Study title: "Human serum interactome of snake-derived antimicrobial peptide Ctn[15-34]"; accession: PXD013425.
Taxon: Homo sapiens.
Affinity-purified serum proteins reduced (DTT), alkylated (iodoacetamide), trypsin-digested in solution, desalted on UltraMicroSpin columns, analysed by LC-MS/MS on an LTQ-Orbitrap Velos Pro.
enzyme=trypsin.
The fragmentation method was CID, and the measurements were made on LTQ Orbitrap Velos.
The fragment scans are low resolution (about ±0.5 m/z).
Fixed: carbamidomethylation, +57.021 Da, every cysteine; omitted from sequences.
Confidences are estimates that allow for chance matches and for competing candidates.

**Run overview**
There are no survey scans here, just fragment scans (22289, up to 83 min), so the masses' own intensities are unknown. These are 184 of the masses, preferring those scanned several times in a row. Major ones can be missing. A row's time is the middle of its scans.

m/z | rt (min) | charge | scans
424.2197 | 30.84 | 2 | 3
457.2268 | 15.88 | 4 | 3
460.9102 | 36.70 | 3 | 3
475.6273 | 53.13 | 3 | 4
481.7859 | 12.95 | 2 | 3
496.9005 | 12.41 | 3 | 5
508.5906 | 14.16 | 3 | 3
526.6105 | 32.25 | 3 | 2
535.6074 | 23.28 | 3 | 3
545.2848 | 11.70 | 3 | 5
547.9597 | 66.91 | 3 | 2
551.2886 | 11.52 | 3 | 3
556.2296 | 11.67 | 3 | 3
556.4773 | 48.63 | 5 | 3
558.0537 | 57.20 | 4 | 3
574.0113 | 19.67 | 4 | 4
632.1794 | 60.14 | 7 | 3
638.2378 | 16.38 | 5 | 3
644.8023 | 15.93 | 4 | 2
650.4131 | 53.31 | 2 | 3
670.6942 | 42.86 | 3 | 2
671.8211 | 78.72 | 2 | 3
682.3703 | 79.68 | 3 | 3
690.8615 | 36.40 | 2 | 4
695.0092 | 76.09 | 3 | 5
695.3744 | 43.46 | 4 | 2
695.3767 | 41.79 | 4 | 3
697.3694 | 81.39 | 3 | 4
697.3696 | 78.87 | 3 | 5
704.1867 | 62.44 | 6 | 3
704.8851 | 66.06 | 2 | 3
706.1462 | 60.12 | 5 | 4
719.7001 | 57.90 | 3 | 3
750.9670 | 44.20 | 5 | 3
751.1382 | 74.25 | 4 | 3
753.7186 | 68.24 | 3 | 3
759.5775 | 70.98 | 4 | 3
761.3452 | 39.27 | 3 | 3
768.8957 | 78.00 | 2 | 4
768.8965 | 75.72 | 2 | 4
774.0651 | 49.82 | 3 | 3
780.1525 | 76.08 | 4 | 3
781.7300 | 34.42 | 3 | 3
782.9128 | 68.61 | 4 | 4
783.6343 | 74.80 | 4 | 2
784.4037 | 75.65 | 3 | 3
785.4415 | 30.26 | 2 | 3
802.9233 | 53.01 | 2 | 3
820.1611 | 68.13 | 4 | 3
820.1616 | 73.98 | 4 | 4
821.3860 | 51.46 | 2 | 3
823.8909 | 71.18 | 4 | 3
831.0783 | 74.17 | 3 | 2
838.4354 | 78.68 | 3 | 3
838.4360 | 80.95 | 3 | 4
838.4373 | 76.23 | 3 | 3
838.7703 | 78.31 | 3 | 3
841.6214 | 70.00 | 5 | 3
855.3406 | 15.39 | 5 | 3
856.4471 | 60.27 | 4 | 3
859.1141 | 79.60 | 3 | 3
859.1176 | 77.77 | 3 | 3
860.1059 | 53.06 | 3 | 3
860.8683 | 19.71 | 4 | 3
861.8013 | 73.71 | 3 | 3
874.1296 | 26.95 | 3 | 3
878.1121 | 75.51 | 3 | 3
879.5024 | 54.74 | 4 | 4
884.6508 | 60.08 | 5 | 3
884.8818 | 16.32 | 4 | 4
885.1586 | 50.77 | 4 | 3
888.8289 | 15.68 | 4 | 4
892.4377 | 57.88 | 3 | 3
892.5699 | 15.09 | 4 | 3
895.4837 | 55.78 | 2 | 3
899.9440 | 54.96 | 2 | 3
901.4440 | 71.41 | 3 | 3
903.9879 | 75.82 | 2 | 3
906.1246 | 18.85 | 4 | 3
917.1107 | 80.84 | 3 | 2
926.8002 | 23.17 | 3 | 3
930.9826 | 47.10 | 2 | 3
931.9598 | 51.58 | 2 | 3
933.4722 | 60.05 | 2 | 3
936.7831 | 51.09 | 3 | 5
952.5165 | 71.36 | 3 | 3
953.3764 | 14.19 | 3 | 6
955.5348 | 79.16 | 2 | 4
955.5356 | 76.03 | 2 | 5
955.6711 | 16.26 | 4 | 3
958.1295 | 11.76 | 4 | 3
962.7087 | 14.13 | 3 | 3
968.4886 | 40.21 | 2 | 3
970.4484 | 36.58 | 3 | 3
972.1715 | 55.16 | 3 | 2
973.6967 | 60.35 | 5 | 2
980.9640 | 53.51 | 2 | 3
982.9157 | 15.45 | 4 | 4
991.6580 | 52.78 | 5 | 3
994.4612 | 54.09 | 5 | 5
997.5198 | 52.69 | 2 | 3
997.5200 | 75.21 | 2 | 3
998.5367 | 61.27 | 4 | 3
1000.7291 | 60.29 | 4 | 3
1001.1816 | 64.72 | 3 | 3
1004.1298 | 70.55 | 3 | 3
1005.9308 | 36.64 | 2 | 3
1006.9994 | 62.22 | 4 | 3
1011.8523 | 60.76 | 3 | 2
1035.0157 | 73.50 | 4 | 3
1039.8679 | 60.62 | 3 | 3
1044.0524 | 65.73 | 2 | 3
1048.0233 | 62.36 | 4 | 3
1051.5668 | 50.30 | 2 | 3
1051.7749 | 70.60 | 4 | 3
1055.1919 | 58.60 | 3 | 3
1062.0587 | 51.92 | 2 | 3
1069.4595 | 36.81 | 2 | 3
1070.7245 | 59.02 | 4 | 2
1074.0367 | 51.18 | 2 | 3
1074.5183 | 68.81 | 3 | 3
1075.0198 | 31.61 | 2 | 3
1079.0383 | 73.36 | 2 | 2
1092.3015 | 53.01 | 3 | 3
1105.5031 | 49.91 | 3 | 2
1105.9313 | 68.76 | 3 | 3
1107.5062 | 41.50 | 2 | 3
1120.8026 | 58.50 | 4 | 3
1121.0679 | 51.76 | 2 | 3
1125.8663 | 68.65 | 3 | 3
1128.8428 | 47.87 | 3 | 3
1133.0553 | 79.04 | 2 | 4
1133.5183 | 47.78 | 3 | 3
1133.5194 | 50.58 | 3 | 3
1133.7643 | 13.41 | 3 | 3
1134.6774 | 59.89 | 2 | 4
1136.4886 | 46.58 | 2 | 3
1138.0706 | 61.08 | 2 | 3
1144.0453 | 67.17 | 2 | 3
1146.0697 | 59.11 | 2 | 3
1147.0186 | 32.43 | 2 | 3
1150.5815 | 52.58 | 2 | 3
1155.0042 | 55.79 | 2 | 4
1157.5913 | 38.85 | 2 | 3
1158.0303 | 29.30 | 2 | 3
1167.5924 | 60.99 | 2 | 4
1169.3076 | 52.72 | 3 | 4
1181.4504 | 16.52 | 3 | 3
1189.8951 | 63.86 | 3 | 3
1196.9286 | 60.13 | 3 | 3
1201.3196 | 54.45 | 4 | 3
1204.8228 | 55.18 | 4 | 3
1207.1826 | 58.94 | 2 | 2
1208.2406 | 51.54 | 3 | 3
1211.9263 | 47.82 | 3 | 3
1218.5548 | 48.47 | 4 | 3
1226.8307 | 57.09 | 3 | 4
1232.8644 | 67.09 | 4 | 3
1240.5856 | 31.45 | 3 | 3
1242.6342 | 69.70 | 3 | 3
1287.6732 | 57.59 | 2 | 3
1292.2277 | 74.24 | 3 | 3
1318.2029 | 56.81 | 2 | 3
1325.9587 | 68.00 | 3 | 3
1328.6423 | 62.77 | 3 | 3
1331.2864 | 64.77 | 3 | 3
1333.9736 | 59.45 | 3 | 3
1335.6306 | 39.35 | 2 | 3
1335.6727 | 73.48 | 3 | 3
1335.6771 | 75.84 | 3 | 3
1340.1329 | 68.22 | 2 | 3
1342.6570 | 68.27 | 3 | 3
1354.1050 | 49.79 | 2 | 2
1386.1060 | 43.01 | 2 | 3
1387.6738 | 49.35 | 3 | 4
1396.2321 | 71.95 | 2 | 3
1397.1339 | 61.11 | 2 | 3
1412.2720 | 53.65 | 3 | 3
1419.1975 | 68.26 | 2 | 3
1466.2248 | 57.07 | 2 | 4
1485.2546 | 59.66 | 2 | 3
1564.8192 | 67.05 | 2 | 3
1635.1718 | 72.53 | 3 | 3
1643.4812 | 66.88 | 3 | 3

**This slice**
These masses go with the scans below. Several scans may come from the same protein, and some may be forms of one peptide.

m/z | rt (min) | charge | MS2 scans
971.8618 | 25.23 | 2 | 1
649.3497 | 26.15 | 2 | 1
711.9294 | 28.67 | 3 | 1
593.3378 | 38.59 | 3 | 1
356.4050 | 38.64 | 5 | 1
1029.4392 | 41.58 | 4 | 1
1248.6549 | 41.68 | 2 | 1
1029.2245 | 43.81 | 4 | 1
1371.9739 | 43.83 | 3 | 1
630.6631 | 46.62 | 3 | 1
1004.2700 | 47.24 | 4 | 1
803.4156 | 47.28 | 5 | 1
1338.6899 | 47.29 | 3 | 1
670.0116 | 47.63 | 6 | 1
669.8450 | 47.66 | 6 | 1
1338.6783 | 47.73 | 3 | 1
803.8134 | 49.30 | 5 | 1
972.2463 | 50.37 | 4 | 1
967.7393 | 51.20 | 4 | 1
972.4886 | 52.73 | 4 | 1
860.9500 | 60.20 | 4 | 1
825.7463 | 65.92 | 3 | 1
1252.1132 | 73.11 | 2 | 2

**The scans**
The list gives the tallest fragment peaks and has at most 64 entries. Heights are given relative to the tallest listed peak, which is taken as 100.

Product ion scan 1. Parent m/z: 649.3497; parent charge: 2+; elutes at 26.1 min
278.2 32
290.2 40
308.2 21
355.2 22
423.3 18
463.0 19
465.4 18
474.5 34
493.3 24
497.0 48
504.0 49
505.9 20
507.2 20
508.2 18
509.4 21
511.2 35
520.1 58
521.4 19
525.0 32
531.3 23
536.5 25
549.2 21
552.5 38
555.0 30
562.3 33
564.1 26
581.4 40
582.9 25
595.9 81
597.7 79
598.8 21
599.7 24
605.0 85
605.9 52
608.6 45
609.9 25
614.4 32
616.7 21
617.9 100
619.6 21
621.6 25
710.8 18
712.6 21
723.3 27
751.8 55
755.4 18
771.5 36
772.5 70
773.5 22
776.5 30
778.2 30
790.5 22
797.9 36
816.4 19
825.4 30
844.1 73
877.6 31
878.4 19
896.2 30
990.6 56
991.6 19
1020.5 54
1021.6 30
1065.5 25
Peak assignments: {"y2": 278.2, "y6": 778.2, "y7": 877.6, "y8": 990.6, "y9^2": 552.5, "b3": 308.2, "b7": 776.5, "b9": 1020.5, "b3-H2O": 290.2, "y7 isotope": 878.4, "y8 isotope": 991.6, "b9 isotope": 1021.6}
Rank 1: HGLLVKQEDMK
Estimated confidence: very strong
Other contenders: nothing close

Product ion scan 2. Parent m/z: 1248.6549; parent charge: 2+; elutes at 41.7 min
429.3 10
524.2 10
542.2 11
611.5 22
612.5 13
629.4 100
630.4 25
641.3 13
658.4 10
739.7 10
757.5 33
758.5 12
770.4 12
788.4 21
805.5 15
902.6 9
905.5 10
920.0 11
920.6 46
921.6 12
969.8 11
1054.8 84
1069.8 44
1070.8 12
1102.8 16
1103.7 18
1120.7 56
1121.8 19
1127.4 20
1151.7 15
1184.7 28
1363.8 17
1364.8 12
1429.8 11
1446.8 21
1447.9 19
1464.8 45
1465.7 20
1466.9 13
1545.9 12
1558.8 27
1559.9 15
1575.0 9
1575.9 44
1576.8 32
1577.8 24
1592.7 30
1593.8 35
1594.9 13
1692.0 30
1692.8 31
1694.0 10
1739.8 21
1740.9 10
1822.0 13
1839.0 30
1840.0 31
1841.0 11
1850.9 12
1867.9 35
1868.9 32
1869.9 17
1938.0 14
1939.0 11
Peak assignments: {"y6": 629.4, "y7": 757.5, "y8": 920.6, "y10": 1120.7, "y12": 1363.8, "y13": 1464.8, "y14": 1592.7, "y15": 1692.0, "y16": 1839.0, "y16^2": 920.0, "y17": 1938.0, "y17^2": 969.8, "y19^2": 1069.8, "y20^2": 1127.4, "b6": 658.4, "b7": 805.5, "b15": 1739.8, "b16": 1867.9, "y6-H2O": 611.5, "y8-H2O": 902.6, "y10-NH3": 1103.7, "y14-H2O": 1575.0, "y14-NH3": 1575.9, "y16-NH3": 1822.0, "b4-NH3": 429.3, "b5-NH3": 542.2, "b6-NH3": 641.3, "b7-NH3": 788.4, "b14-H2O": 1558.8, "b16-NH3": 1850.9, "y13-H2O or b13-NH3": 1446.8, "y6 isotope": 630.4, "y7 isotope": 758.5, "y8 isotope": 921.6, "y10 isotope": 1121.8, "y12 isotope": 1364.8, "y13 isotope": 1465.7, "b14-H2O isotope": 1559.9, "y14 isotope": 1593.8, "y15 isotope": 1692.8, "b15 isotope": 1740.9, "y16 isotope": 1840.0, "b16 isotope": 1868.9, "y17 isotope": 1939.0}
Rank 1: NEDSLVFVQTDKSIYKPGQTVK
Estimated confidence: very strong
Other contenders: nothing close

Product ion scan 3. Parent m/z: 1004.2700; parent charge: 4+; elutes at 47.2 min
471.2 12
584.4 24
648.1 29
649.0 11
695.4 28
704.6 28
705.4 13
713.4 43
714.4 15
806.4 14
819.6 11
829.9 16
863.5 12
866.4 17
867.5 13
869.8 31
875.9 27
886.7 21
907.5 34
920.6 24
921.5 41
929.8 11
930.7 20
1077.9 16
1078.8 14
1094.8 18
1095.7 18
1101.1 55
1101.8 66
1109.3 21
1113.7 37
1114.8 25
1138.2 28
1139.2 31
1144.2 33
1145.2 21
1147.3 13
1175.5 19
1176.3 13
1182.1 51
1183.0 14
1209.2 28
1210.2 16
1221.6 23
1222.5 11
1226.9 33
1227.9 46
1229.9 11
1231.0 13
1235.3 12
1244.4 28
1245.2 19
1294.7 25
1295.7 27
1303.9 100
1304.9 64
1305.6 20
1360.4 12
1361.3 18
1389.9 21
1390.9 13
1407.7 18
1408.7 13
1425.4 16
Peak assignments: {"y9": 886.7, "y11": 1113.7, "y12": 1226.9, "y13": 1389.9, "y22^2": 1175.5, "y24^2": 1303.9, "y24^3": 869.8, "y25^2": 1360.4, "y25^3": 907.5, "y30^3": 1101.1, "y31^3": 1144.2, "b4": 471.2, "b5": 584.4, "b6": 713.4, "b11": 1294.7, "b11^2": 648.1, "b12": 1407.7, "b12^2": 704.6, "b22^2": 1244.4, "b22-H2O^2": 1235.3, "b6 isotope": 714.4, "y11 isotope": 1114.8, "y13 isotope": 1390.9, "b12 isotope": 1408.7}
Rank 1: SFVHLEPMSHELPCGHTQTVQAHYILNGGTLLGLKK at M+1
Estimated confidence: strong
Other contenders: nothing close

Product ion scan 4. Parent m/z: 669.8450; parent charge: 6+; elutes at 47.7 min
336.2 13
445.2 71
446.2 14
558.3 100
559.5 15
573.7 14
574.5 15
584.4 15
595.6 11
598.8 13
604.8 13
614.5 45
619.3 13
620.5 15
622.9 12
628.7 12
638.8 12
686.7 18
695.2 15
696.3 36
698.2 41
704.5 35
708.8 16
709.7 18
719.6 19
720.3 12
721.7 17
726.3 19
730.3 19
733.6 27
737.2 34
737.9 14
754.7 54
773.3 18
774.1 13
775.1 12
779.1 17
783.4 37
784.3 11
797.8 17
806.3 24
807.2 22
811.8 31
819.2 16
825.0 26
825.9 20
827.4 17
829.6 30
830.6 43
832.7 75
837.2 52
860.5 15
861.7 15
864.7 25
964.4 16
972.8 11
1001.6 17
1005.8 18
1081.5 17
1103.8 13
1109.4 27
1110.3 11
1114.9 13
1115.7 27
Peak assignments: {"y4": 445.2, "y5": 558.3, "y8": 829.6, "y10": 1001.6, "y12^2": 614.5, "y20^3": 719.6, "b5": 584.4, "b12^2": 704.5, "b14^2": 832.7, "y4 isotope": 446.2, "y5 isotope": 559.5}
Rank 1: SFVHLEPMSHELPCGHTQTVQAHYILN[Deamidated]GGTLLGLKK
Estimated confidence: moderate
Other contenders: nothing close

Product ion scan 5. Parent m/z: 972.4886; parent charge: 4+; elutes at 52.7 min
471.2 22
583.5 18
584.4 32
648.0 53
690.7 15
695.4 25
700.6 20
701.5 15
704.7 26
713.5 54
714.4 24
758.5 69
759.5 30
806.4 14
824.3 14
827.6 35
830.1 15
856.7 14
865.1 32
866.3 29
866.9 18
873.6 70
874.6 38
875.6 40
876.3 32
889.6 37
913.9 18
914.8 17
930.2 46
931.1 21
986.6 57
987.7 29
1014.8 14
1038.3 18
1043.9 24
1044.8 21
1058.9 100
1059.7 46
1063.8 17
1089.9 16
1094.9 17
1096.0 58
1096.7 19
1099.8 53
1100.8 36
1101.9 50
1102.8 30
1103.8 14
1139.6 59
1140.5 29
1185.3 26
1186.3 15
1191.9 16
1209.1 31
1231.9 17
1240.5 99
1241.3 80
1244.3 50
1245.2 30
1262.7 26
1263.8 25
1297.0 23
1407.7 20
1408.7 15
Peak assignments: {"y7": 701.5, "y8": 758.5, "y9": 873.6, "y10": 986.6, "y11": 1099.8, "y12": 1262.7, "y13^2": 700.6, "y23^2": 1240.5, "y23^3": 827.6, "y29^3": 1058.9, "y30^3": 1101.9, "y31^3": 1139.6, "b5": 584.4, "b6": 713.5, "b10^2": 583.5, "b11^2": 648.0, "b12": 1407.7, "b12^2": 704.7, "b21^2": 1209.1, "y23-H2O^2": 1231.9, "b6-H2O": 695.4, "b4 or b8^2": 471.2, "b16^2 or b24^3": 930.2, "b6 isotope": 714.4, "y8 isotope": 759.5, "y9 isotope": 874.6, "y10 isotope": 987.7, "y11 isotope": 1100.8, "y12 isotope": 1263.8, "b12 isotope": 1408.7}
Rank 1: SFVHLEPMSHELPCGHTQTVQ[Deamidated]AHYILN[Deamidated]GGTLLGLK
Estimated confidence: very weak
Other contenders: SFVHLEPMSHELPCGHTQ[Deamidated]TVQAHYILN[Deamidated]GGTLLGLK - very weak; SFVHLEPMSHELPCGHTQTVQAHYILN[Deamidated]GGTLLGLK at M+1 - very weak

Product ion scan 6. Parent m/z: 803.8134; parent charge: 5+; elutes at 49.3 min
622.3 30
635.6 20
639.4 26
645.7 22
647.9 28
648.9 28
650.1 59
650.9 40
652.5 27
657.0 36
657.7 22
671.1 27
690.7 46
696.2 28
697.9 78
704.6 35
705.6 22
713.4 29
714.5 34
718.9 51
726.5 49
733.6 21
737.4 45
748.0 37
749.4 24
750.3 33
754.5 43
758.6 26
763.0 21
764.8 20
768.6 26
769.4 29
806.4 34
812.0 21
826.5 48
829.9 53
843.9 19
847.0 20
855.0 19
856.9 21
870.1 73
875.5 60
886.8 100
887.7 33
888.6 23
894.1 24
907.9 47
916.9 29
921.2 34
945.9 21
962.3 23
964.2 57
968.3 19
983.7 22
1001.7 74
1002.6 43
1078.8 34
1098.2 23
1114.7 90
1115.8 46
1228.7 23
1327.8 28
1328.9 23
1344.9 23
Peak assignments: {"y9": 886.8, "y10": 1001.7, "y11": 1114.7, "y13^2": 696.2, "y14^2": 764.8, "y18^2": 964.2, "y20^2": 1078.8, "y24^3": 870.1, "y25^3": 907.9, "b6": 713.4, "b11^2": 647.9, "b12^2": 704.6, "b21^3": 806.4, "y10-H2O": 983.7, "y8 or b22^3": 829.9, "y9 isotope": 887.7, "y10 isotope": 1002.6, "y11 isotope": 1115.8}
Rank 1: SFVHLEPMSHELPCGHTQTVQAHYILN[Deamidated]GGTLLGLKK at M+1
Estimated confidence: strong
Other contenders: nothing close

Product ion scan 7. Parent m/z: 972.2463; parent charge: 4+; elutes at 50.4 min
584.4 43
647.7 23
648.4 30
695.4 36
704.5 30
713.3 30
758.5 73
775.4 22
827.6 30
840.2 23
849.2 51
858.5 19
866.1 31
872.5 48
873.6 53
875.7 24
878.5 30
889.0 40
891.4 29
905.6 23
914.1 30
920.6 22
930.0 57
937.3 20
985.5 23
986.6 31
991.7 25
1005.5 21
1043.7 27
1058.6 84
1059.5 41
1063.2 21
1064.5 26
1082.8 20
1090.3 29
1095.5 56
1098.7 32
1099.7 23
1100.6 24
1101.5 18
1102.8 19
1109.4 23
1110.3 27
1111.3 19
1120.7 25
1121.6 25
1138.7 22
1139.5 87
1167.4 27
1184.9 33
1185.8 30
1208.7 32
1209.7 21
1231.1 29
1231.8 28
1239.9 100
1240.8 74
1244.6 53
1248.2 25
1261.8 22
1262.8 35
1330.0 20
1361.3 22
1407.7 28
Peak assignments: {"y8": 758.5, "y9": 872.5, "y10": 985.5, "y11": 1098.7, "y12": 1261.8, "y16^2": 849.2, "y20^2": 1082.8, "y23^2": 1239.9, "y29^3": 1058.6, "y32^3": 1184.9, "b5": 584.4, "b6": 713.3, "b12": 1407.7, "b12^2": 704.5, "b21^2": 1208.7, "b23^3": 875.7, "b16^2 or b24^3": 930.0, "y11 isotope": 1099.7}
Rank 1: SFVHLEPMSHELPCGHTQTVQAHYILNGGTLLGLK at M+1
Estimated confidence: moderate
Other contenders: SFVHLEPMSHELPCGHTQTVQAHYILN[Deamidated]GGTLLGLK - very weak

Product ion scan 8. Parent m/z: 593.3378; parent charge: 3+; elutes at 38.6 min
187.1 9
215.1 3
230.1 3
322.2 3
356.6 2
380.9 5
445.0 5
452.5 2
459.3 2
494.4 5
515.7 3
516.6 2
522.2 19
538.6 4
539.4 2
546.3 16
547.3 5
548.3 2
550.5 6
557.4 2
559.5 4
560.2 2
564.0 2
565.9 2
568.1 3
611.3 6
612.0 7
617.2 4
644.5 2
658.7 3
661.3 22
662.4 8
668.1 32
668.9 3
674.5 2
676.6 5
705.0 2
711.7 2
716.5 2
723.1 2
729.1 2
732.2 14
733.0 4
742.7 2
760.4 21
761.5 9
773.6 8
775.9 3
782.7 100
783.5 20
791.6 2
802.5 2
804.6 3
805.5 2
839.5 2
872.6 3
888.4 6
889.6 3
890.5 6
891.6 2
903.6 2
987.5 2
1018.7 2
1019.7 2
Peak assignments: {"y2": 322.2, "y3": 459.3, "y4": 546.3, "y5": 661.3, "y6": 760.4, "y7": 888.4, "y8": 987.5, "y8^2": 494.4, "y10^2": 611.3, "y11^2": 668.1, "y12^2": 732.2, "y13^2": 782.7, "y13^3": 522.2, "b2": 215.1, "b5": 557.4, "b6": 644.5, "b7": 791.6, "b8": 890.5, "b9": 1018.7, "b13^2": 729.1, "b14^2": 802.5, "a2": 187.1, "y4 isotope": 547.3, "y5 isotope": 662.4, "y6 isotope": 761.5, "y7 isotope": 889.6, "b8 isotope": 891.6}
Rank 1: TITKLSFVKVDSHFR
Estimated confidence: very strong
Other contenders: nothing close

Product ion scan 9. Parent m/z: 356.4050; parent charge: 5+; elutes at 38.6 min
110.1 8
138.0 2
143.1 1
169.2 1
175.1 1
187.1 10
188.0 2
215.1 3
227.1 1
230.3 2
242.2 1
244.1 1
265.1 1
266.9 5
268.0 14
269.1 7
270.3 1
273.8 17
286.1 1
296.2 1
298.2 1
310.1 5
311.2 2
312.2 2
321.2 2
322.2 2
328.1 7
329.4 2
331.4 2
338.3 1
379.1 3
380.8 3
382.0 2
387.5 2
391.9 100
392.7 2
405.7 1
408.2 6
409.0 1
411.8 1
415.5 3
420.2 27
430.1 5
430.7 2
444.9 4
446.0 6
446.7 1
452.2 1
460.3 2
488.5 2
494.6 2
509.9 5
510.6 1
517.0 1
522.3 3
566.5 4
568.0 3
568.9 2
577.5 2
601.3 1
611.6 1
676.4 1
Peak assignments: {"y2": 322.2, "y4^2": 273.8, "y6^2": 380.8, "y7^2": 444.9, "y9^2": 568.0, "b2": 215.1, "b9^2": 509.9, "a2": 187.1, "H immonium": 110.1}
Rank 1: TITKLSFVKVDSHFR
Estimated confidence: very strong
Other contenders: nothing close

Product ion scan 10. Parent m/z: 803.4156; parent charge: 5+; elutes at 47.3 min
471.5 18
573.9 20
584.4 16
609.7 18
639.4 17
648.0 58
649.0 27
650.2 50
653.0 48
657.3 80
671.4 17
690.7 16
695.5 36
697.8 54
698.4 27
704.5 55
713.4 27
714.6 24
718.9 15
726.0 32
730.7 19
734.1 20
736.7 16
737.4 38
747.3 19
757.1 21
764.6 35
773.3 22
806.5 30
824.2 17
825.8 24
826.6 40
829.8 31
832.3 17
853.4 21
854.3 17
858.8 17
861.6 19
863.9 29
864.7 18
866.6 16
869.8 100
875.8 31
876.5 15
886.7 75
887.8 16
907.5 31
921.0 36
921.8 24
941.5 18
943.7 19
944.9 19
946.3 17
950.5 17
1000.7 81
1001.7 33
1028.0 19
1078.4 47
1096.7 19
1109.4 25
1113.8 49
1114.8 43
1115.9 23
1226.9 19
Peak assignments: {"y8": 829.8, "y9": 886.7, "y10": 1000.7, "y11": 1113.8, "y12": 1226.9, "y19^2": 1028.0, "y20^2": 1078.4, "y25^3": 907.5, "y26^3": 950.5, "b5": 584.4, "b6": 713.4, "b8": 941.5, "b11^2": 648.0, "b12^2": 704.5, "b15^2": 861.6, "b19^3": 730.7, "b21^3": 806.5, "b23^3": 875.8, "y11-NH3": 1096.7, "b8^2 or b4": 471.5, "y9 isotope": 887.8, "y10 isotope": 1001.7, "y11 isotope": 1114.8}
Rank 1: SFVHLEPMSHELPCGHTQTVQAHYILNGGTLLGLKK
Estimated confidence: very strong
Other contenders: nothing close

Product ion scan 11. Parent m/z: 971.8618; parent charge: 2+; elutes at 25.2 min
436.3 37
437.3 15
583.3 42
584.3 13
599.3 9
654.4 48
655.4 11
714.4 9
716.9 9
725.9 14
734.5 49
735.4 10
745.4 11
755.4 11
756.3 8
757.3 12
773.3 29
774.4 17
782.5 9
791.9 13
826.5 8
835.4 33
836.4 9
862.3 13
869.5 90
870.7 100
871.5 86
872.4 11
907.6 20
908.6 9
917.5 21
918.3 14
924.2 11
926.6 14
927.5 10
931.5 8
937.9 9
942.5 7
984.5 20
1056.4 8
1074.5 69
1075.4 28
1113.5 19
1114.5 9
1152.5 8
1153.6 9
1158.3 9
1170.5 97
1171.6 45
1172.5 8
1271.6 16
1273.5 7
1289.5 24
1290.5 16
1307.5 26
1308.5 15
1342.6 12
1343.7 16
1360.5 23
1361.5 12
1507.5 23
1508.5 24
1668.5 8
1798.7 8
Peak assignments: {"y3": 436.3, "y4": 583.3, "y5": 654.4, "y6": 782.5, "y7": 869.5, "y8": 984.5, "y9": 1113.5, "y10": 1170.5, "y11": 1307.5, "y12^2": 734.5, "y13^2": 791.9, "y14^2": 835.4, "y15^2": 870.7, "b7": 773.3, "b10": 1074.5, "b12": 1289.5, "b13": 1360.5, "b14": 1507.5, "y10-H2O": 1152.5, "y10-NH3": 1153.6, "y14-H2O^2": 826.5, "b7-H2O": 755.4, "b10-H2O": 1056.4, "b13-H2O": 1342.6, "y3 isotope": 437.3, "y4 isotope": 584.3, "y5 isotope": 655.4, "b7 isotope": 774.4, "b10 isotope": 1075.4, "y9 isotope": 1114.5, "y10 isotope": 1171.6, "y11 isotope": 1308.5, "b13 isotope": 1361.5, "b14 isotope": 1508.5}
Rank 1: SDASDCHGEDSQAFCEK
Estimated confidence: very strong
Other contenders: nothing close

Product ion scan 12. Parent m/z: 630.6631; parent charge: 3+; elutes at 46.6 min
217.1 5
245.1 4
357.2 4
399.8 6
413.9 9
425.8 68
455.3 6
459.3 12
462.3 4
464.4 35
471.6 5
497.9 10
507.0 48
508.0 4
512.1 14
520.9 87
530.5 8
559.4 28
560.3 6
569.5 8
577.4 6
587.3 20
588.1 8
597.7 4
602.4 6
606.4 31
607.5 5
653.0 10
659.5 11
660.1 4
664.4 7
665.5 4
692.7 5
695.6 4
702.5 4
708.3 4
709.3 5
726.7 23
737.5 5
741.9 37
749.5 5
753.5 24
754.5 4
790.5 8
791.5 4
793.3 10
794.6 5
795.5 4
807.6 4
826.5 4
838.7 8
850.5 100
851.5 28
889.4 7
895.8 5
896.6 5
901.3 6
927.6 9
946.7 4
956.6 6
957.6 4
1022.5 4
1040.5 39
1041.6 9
Peak assignments: {"y4": 459.3, "y5": 606.4, "y6": 753.5, "y7": 850.5, "y7^2": 425.8, "y11^2": 653.0, "y12^2": 726.7, "y14^2": 838.7, "y14^3": 559.4, "b8": 927.6, "b8^2": 464.4, "b9": 1040.5, "b9^2": 520.9, "b10^2": 569.5, "b9-H2O": 1022.5, "b9-H2O^2": 512.1, "y5 isotope": 607.5, "y6 isotope": 754.5, "y7 isotope": 851.5, "b9 isotope": 1041.6}
Rank 1: VDSHFRQGIPFFGQVR
Estimated confidence: very strong
Other contenders: nothing close

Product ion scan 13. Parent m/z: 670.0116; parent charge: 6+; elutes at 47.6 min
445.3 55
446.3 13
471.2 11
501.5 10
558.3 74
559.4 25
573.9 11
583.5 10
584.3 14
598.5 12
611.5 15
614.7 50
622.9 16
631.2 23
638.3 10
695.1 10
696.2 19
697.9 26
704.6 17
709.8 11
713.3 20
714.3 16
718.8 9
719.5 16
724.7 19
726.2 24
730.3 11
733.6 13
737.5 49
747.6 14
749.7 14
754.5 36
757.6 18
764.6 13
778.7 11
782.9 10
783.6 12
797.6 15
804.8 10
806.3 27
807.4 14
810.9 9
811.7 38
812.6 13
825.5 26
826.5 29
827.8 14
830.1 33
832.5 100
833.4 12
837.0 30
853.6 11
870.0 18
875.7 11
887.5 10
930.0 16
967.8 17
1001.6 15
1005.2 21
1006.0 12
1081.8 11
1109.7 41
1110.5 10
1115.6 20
Peak assignments: {"y4": 445.3, "y5": 558.3, "y10": 1001.6, "y12^2": 614.7, "b4": 471.2, "b5": 584.3, "b6": 713.3, "b10^2": 583.5, "b12^2": 704.6, "b22^3": 830.1, "b16^2 or b24^3": 930.0, "y4 isotope": 446.3, "y5 isotope": 559.4}
Rank 1: SFVHLEPMSHELPCGHTQTVQAHYILN[Deamidated]GGTLLGLKK at M+1
Estimated confidence: moderate
Other contenders: nothing close

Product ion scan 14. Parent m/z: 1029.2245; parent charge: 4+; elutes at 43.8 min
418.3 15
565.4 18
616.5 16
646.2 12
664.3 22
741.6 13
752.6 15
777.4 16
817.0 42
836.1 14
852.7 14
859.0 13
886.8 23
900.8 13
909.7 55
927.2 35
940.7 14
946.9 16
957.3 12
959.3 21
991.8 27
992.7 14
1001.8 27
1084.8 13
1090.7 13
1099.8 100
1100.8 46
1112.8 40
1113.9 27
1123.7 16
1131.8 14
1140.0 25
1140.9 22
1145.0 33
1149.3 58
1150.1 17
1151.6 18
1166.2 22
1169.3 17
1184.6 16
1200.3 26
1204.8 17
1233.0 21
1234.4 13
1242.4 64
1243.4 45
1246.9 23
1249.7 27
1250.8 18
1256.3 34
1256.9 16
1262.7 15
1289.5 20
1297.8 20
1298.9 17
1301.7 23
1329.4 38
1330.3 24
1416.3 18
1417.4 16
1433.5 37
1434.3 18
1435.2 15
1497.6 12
Peak assignments: {"y4": 418.3, "y5": 565.4, "y6": 664.3, "y7": 777.4, "y8": 940.7, "y10": 1112.8, "y11": 1249.7, "y16^2": 927.2, "y17^2": 991.8, "y19^2": 1099.8, "y20^2": 1149.3, "y21^2": 1242.4, "y24^2": 1416.3, "y25^2": 1497.6, "y27^3": 1084.8, "y31^3": 1246.9, "b12^2": 752.6, "b14^2": 909.7, "b18^2": 1131.8, "b19^2": 1200.3, "b21^2": 1329.4, "b23^2": 1433.5, "y10 isotope": 1113.9, "y11 isotope": 1250.8}
Rank 1: VNYKDRSPCYGYQWVSEEHEEAHHTAYLVFSPSK
Estimated confidence: very strong
Other contenders: nothing close

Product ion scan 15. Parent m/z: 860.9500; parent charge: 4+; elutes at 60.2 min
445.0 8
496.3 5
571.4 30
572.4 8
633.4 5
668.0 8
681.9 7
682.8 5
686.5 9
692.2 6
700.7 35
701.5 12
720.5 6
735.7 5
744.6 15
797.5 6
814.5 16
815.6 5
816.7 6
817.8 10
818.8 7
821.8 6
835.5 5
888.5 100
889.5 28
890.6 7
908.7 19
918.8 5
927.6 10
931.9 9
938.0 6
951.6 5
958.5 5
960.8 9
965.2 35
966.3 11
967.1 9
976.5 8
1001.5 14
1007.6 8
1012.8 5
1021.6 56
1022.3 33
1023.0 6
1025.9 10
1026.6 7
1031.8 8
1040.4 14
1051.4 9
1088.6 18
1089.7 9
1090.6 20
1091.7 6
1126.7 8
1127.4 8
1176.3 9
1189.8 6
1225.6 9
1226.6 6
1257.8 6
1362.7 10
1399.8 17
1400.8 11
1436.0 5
Peak assignments: {"y5": 571.4, "y6": 686.5, "y7": 814.5, "y8": 927.6, "y9": 1090.6, "y12": 1399.8, "y12^2": 700.7, "y18^2": 1040.4, "b6": 720.5, "b7": 835.5, "b10": 1225.6, "b11": 1362.7, "b11^2": 681.9, "b15^2": 908.7, "b16^2": 965.2, "b17^2": 1021.6, "b19^2": 1126.7, "b20^2": 1176.3, "b21^2": 1257.8, "b24^2": 1436.0, "y7-NH3": 797.5, "y7 isotope": 815.6, "y9 isotope": 1091.7, "b10 isotope": 1226.6, "y12 isotope": 1400.8}
Rank 1: FRVVSMDENFHPLNELIPLVYIQDPKGNR
Estimated confidence: very strong
Other contenders: nothing close

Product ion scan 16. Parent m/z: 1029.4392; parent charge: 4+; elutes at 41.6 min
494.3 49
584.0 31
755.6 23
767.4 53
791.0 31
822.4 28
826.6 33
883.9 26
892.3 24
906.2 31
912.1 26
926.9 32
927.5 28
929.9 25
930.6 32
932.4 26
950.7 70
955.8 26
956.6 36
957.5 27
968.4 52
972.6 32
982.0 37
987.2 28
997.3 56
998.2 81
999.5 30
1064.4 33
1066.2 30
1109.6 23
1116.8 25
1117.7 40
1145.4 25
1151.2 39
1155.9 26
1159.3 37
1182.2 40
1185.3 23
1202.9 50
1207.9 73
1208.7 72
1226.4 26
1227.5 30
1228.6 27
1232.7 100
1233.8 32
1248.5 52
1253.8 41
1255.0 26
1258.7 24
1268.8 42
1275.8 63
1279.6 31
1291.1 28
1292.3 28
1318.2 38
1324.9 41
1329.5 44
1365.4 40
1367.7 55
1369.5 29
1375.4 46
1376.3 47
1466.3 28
Peak assignments: {"y7": 972.6, "y9^2": 584.0, "y10": 1253.8, "y11": 1367.7, "y19^2": 1159.3, "y20^2": 1232.7, "y20^3": 822.4, "y28^3": 1116.8, "b4": 494.3, "b7": 767.4, "b8": 927.5, "b9": 1064.4, "b14^2": 791.0, "b15^2": 826.6, "b20^2": 1182.2, "b23^2": 1318.2, "b30^3": 1151.2, "b26-H2O^2": 1466.3, "y10 isotope": 1255.0}
Rank 1: KYSDASDCHGEDSQAFCEKFSGQLNSHGCFYQQVK
Estimated confidence: very strong
Other contenders: nothing close

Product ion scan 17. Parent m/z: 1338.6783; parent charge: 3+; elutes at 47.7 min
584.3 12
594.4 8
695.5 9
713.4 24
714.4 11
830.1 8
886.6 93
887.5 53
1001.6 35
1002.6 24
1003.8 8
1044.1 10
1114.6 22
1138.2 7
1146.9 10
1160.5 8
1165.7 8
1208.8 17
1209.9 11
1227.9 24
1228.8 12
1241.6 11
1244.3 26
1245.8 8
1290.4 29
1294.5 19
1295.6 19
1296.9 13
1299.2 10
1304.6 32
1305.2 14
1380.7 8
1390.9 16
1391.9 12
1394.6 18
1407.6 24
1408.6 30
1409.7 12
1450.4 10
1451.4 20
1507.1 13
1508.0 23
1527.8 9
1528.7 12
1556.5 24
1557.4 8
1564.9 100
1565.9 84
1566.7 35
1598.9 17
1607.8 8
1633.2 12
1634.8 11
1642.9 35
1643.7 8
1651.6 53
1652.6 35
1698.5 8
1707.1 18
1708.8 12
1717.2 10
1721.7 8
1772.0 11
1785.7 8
Compared with scan 10, this peptide measures about 0.97 Da heavier. The peaks in common include scan 10's b5, b6 and y9.
Peak assignments: {"y9": 886.6, "y10": 1001.6, "y11": 1114.6, "y13": 1390.9, "y14": 1527.8, "y15": 1598.9, "y24^2": 1304.6, "y30^2": 1651.6, "b5": 584.3, "b6": 713.4, "b10": 1165.7, "b11": 1294.5, "b12": 1407.6, "b15": 1721.7, "b21^2": 1208.8, "b22^2": 1244.3, "b24^2": 1394.6, "b26^2": 1507.1, "b27^2": 1564.9, "b32^2": 1785.7, "y31-H2O^2": 1707.1, "y12 or y33^3": 1227.9, "b6 isotope": 714.4, "y9 isotope": 887.5, "y10 isotope": 1002.6, "y13 isotope": 1391.9}
Rank 1: SFVHLEPMSHELPCGHTQTVQAHYILN[Deamidated]GGTLLGLKK
Estimated confidence: strong
Other contenders: nothing close

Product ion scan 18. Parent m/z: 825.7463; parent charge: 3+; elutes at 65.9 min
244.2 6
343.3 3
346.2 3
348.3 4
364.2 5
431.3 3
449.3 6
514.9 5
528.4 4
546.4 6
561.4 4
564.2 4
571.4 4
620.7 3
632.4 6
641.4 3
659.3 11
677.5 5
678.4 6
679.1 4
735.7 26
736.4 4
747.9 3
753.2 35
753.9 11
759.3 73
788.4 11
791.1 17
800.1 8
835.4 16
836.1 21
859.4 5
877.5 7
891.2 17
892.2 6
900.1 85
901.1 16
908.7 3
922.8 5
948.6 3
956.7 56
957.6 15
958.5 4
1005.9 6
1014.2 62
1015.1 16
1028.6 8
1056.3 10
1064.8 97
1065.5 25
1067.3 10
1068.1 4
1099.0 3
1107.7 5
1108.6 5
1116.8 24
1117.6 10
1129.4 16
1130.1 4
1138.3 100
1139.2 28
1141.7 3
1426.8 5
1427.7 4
Peak assignments: {"y2": 244.2, "y3": 343.3, "y5": 561.4, "y6": 632.4, "y9": 1028.6, "y9^2": 514.9, "y10": 1141.7, "y10^2": 571.4, "y12^2": 678.4, "y13^2": 735.7, "y14^2": 800.1, "y15^2": 835.4, "y16^2": 900.1, "y17^2": 956.7, "y18^2": 1014.2, "y19^2": 1064.8, "y20^2": 1138.3, "y20^3": 759.3, "b3": 348.3, "b4": 449.3, "b5": 564.2, "b6": 677.5, "b8": 877.5, "b19^2": 1067.3, "b20^2": 1116.8, "y20-H2O^3": 753.2, "b4-H2O": 431.3, "b7-H2O": 788.4, "b8-H2O": 859.4, "y16-H2O^2 or y8": 891.2, "y20-H2O^2 or y20-NH3^2": 1129.4}
Rank 1: SLFTDLEAENDVLHCVAFAVPK
Estimated confidence: very strong
Other contenders: nothing close

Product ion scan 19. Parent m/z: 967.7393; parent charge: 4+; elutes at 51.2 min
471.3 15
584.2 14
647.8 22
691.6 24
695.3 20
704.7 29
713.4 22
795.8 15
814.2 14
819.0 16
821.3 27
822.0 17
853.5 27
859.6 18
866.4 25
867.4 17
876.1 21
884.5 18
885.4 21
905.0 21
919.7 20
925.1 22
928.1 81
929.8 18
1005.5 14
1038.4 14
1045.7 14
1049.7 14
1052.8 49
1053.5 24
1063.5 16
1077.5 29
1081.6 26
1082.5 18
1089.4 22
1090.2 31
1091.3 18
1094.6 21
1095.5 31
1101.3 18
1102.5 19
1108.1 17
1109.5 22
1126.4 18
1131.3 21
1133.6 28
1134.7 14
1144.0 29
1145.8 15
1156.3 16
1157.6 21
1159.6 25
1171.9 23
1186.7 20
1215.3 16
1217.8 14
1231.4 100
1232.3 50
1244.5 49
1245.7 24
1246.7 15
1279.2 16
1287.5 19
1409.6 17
Peak assignments: {"y11": 1081.6, "y21^2": 1102.5, "y23^2": 1231.4, "y23^3": 821.3, "y24^2": 1287.5, "y29^3": 1052.8, "b5": 584.2, "b6": 713.4, "b11^2": 647.8, "b4 or b8^2": 471.3, "y19^2 or b26^3": 1005.5, "b19^2 or y30^3": 1095.5, "y12 or b22^2": 1244.5, "y11 isotope": 1082.5}
Rank 1: SFVHLEPMSHELPCGHTQTVQAHYILN[Ammonia-loss]GGTLLGLK
Estimated confidence: very weak
Other contenders: nothing close

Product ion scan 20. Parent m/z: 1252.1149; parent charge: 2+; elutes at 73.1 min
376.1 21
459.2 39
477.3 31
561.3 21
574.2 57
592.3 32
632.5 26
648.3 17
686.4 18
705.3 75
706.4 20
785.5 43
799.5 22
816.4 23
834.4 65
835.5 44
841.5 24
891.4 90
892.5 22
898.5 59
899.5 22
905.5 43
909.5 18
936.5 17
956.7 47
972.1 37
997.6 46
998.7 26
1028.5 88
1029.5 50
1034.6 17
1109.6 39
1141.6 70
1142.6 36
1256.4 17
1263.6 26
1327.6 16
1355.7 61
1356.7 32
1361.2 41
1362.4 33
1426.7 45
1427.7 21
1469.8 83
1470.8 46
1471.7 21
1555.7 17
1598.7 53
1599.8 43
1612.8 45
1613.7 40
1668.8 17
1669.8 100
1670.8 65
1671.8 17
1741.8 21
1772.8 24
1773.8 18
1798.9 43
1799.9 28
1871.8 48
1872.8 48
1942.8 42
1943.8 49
Compared with scan 18, the neutral mass is about 28.00 Da heavier. Shared peaks include scan 18's y5, y6, y9, y10 and y17^2. Moved by the same mass: scan 18's b3 to 376.1, b4 to 477.3, b5 to 592.3, b6 to 705.3, b8 to 905.5.
Peak assignments: {"y5": 561.3, "y6": 632.5, "y8": 891.4, "y9": 1028.5, "y10": 1141.6, "y12": 1355.7, "y13": 1469.8, "y14": 1598.7, "y15": 1669.8, "y16": 1798.9, "y17^2": 956.7, "b3": 376.1, "b4": 477.3, "b5": 592.3, "b6": 705.3, "b7": 834.4, "b8": 905.5, "b9": 1034.6, "b11": 1263.6, "b14": 1612.8, "b15": 1772.8, "b16": 1871.8, "b16^2": 936.5, "b17": 1942.8, "b17^2": 972.1, "b4-H2O": 459.2, "b5-H2O": 574.2, "b7-H2O": 816.4, "b6 isotope": 706.4, "b7 isotope": 835.5, "y8 isotope": 892.5, "y9 isotope": 1029.5, "y10 isotope": 1142.6, "y12 isotope": 1356.7, "y13 isotope": 1470.8, "y14 isotope": 1599.8, "b14 isotope": 1613.7, "y15 isotope": 1670.8, "b15 isotope": 1773.8, "y16 isotope": 1799.9, "b16 isotope": 1872.8, "b17 isotope": 1943.8}
Rank 1: [Formyl]-SLFTDLEAENDVLHCVAFAVPK
Estimated confidence: moderate
Other contenders: S[Formyl]LFTDLEAENDVLHCVAFAVPK - very weak
The doubt is over which residue is modified.

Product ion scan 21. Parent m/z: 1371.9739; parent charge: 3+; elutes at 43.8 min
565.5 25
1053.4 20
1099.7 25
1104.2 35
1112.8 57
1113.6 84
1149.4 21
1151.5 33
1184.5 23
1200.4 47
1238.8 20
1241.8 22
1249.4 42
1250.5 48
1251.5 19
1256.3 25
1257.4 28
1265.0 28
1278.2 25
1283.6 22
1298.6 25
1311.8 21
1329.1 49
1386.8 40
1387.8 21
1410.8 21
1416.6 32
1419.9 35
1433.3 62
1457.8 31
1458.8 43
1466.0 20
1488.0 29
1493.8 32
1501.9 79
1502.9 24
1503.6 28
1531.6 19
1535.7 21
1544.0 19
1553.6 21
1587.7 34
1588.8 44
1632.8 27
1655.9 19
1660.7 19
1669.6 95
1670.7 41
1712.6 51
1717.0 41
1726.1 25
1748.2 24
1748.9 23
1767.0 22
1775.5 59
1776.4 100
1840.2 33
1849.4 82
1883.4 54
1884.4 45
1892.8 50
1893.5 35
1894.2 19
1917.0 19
The same neutral mass as scan 14, at another charge and at about the same time. Recurring here: scan 14's b19^2, b21^2, b23^2, y5, y10, y19^2, y20^2 and y24^2.
Peak assignments: {"y5": 565.5, "y10": 1112.8, "y12": 1386.8, "y13": 1457.8, "y19^2": 1099.7, "y20^2": 1149.4, "y24^2": 1416.6, "y29^2": 1748.2, "b10": 1283.6, "b12": 1503.6, "b15": 1917.0, "b19^2": 1200.4, "b20^2": 1265.0, "b21^2": 1329.1, "b23^2": 1433.3, "b24^2": 1501.9, "b26^2": 1587.7, "b28^2": 1726.1, "b29^2": 1775.5, "b31^2": 1892.8, "b28-H2O^2": 1717.0, "b31-H2O^2": 1883.4, "b27^3 or y28^3": 1113.6, "b27^2 or y28^2": 1669.6}
Rank 1: VNYKDRSPCYGYQWVSEEHEEAHHTAYLVFSPSK
Estimated confidence: strong
Other contenders: nothing close

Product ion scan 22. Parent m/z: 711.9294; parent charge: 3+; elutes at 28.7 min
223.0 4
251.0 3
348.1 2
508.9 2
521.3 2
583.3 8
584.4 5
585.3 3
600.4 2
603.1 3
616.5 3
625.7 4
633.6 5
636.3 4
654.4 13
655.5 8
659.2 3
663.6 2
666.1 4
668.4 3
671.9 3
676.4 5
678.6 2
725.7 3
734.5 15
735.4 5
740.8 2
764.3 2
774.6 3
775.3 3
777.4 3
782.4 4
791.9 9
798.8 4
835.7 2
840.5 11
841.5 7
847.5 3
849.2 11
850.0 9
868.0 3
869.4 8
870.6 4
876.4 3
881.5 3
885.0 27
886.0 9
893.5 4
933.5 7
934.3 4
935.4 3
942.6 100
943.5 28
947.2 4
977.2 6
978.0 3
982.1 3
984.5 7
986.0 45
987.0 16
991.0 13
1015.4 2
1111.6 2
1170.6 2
Relative to scan 11, this peptide measures about 191.06 Da heavier. The peaks in common include scan 11's y4, y6, y7, y8, y10, y12^2 and y13^2.
Peak assignments: {"y4": 583.3, "y6": 782.4, "y7": 869.4, "y8": 984.5, "y10": 1170.6, "y12^2": 734.5, "y13^2": 791.9, "y14^2": 849.2, "y15^2": 885.0, "y16^2": 942.6, "y17^2": 986.0, "b2": 251.0, "b13^2": 740.8, "y5-H2O": 636.3, "y6-H2O": 764.3, "y14-H2O^2": 840.5, "b3-H2O": 348.1, "y5 or y11^2": 654.4, "y7 isotope": 870.6}
Rank 1: YSDAS[Formyl]DCHGEDSQAFCEK
Estimated confidence: strong
Other contenders: nothing close

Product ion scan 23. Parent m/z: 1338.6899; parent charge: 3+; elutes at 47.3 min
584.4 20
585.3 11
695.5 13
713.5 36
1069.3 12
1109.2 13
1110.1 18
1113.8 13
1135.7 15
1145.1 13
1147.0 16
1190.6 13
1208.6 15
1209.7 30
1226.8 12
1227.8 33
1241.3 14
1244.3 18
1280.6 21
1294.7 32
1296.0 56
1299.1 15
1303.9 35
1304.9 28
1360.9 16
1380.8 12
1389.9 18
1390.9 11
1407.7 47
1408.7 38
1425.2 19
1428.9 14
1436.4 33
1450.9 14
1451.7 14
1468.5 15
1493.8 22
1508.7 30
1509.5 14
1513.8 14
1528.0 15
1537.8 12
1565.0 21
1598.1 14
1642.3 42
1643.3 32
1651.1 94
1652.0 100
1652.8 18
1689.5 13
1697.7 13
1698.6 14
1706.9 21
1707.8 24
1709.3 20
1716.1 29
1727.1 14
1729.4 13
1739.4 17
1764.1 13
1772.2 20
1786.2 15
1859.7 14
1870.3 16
The same precursor as scan 17 and at about the same time. Recurring here: that scan's b11, b12, b21^2, b22^2, b27^2, y13, y14 and y30^2.
Peak assignments: {"y12": 1227.8, "y13": 1390.9, "y14": 1528.0, "y16": 1727.1, "y25^2": 1360.9, "y27^2": 1493.8, "y28^2": 1537.8, "y30^2": 1651.1, "y31^2": 1716.1, "b5": 584.4, "b6": 713.5, "b11": 1294.7, "b12": 1407.7, "b21^2": 1208.6, "b22^2": 1244.3, "b25^2": 1450.9, "b27^2": 1565.0, "y31-H2O^2": 1706.9, "b20-H2O^2": 1135.7, "y12-H2O or b33^3": 1209.7, "b12 isotope": 1408.7}
Rank 1: SFVHLEPMSHELPCGHTQTVQAHYILN[Deamidated]GGTLLGLKK
Estimated confidence: weak
Other contenders: SFVHLEPMSHELPCGHTQ[Deamidated]TVQAHYILNGGTLLGLKK - very weak; SFVHLEPMSHELPCGHTQTVQ[Deamidated]AHYILNGGTLLGLKK - very weak; SFVHLEPMSHELPCGHTQTVQAHYILNGGTLLGLKK at M+1 - very weak

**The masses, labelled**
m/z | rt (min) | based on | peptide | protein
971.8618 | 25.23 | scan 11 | SDASDCHGEDSQAFCEK | A2M
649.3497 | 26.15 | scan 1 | HGLLVKQEDMK | A2M
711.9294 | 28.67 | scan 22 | YSDAS[Formyl]DCHGEDSQAFCEK | A2M
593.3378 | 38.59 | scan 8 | TITKLSFVKVDSHFR | A2M
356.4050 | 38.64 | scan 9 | TITKLSFVKVDSHFR | A2M
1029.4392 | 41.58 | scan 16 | KYSDASDCHGEDSQAFCEKFSGQLNSHGCFYQQVK | A2M
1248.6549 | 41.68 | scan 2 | NEDSLVFVQTDKSIYKPGQTVK | A2M
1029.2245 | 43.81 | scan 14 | VNYKDRSPCYGYQWVSEEHEEAHHTAYLVFSPSK | A2M
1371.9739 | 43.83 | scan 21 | VNYKDRSPCYGYQWVSEEHEEAHHTAYLVFSPSK | A2M
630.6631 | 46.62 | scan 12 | VDSHFRQGIPFFGQVR | A2M
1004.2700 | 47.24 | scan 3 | SFVHLEPMSHELPCGHTQTVQAHYILNGGTLLGLKK at M+1 | A2M
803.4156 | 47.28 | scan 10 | SFVHLEPMSHELPCGHTQTVQAHYILNGGTLLGLKK | A2M
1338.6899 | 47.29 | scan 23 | SFVHLEPMSHELPCGHTQTVQAHYILN[Deamidated]GGTLLGLKK (modification uncertain) | A2M
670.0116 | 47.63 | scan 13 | SFVHLEPMSHELPCGHTQTVQAHYILN[Deamidated]GGTLLGLKK at M+1 (uncertain) | A2M, if the peptide is right
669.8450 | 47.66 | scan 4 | SFVHLEPMSHELPCGHTQTVQAHYILN[Deamidated]GGTLLGLKK (uncertain) | A2M, if the peptide is right
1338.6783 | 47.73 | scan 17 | SFVHLEPMSHELPCGHTQTVQAHYILN[Deamidated]GGTLLGLKK | A2M
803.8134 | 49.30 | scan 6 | SFVHLEPMSHELPCGHTQTVQAHYILN[Deamidated]GGTLLGLKK at M+1 | A2M
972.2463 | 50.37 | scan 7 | SFVHLEPMSHELPCGHTQTVQAHYILNGGTLLGLK at M+1 (modification uncertain) | A2M
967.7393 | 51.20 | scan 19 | SFVHLEPMSHELPCGHTQTVQAHYILN[Ammonia-loss]GGTLLGLK (only a guess) | A2M, if the peptide is right
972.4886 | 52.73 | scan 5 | SFVHLEPMSHELPCGHTQTVQ[Deamidated]AHYILN[Deamidated]GGTLLGLK (modification uncertain) | A2M
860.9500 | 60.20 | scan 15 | FRVVSMDENFHPLNELIPLVYIQDPKGNR | A2M
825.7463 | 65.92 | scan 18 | SLFTDLEAENDVLHCVAFAVPK | A2M
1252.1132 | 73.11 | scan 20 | [Formyl]-SLFTDLEAENDVLHCVAFAVPK (site uncertain) | A2M

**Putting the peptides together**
- Scans 1, 2, 3, 5, 6, 7, 8, 9, 10, 11, 12, 14, 15, 16, 17, 18, 20, 21, 22 and 23: 12 peptides of Alpha-2-macroglobulin (A2M, P01023). These scans cover residues 72-93, 124-174, 271-305, 346-370, 423-492 and 511-521 of its 1474 residues. Scans 4, 13 and 19 may belong here too.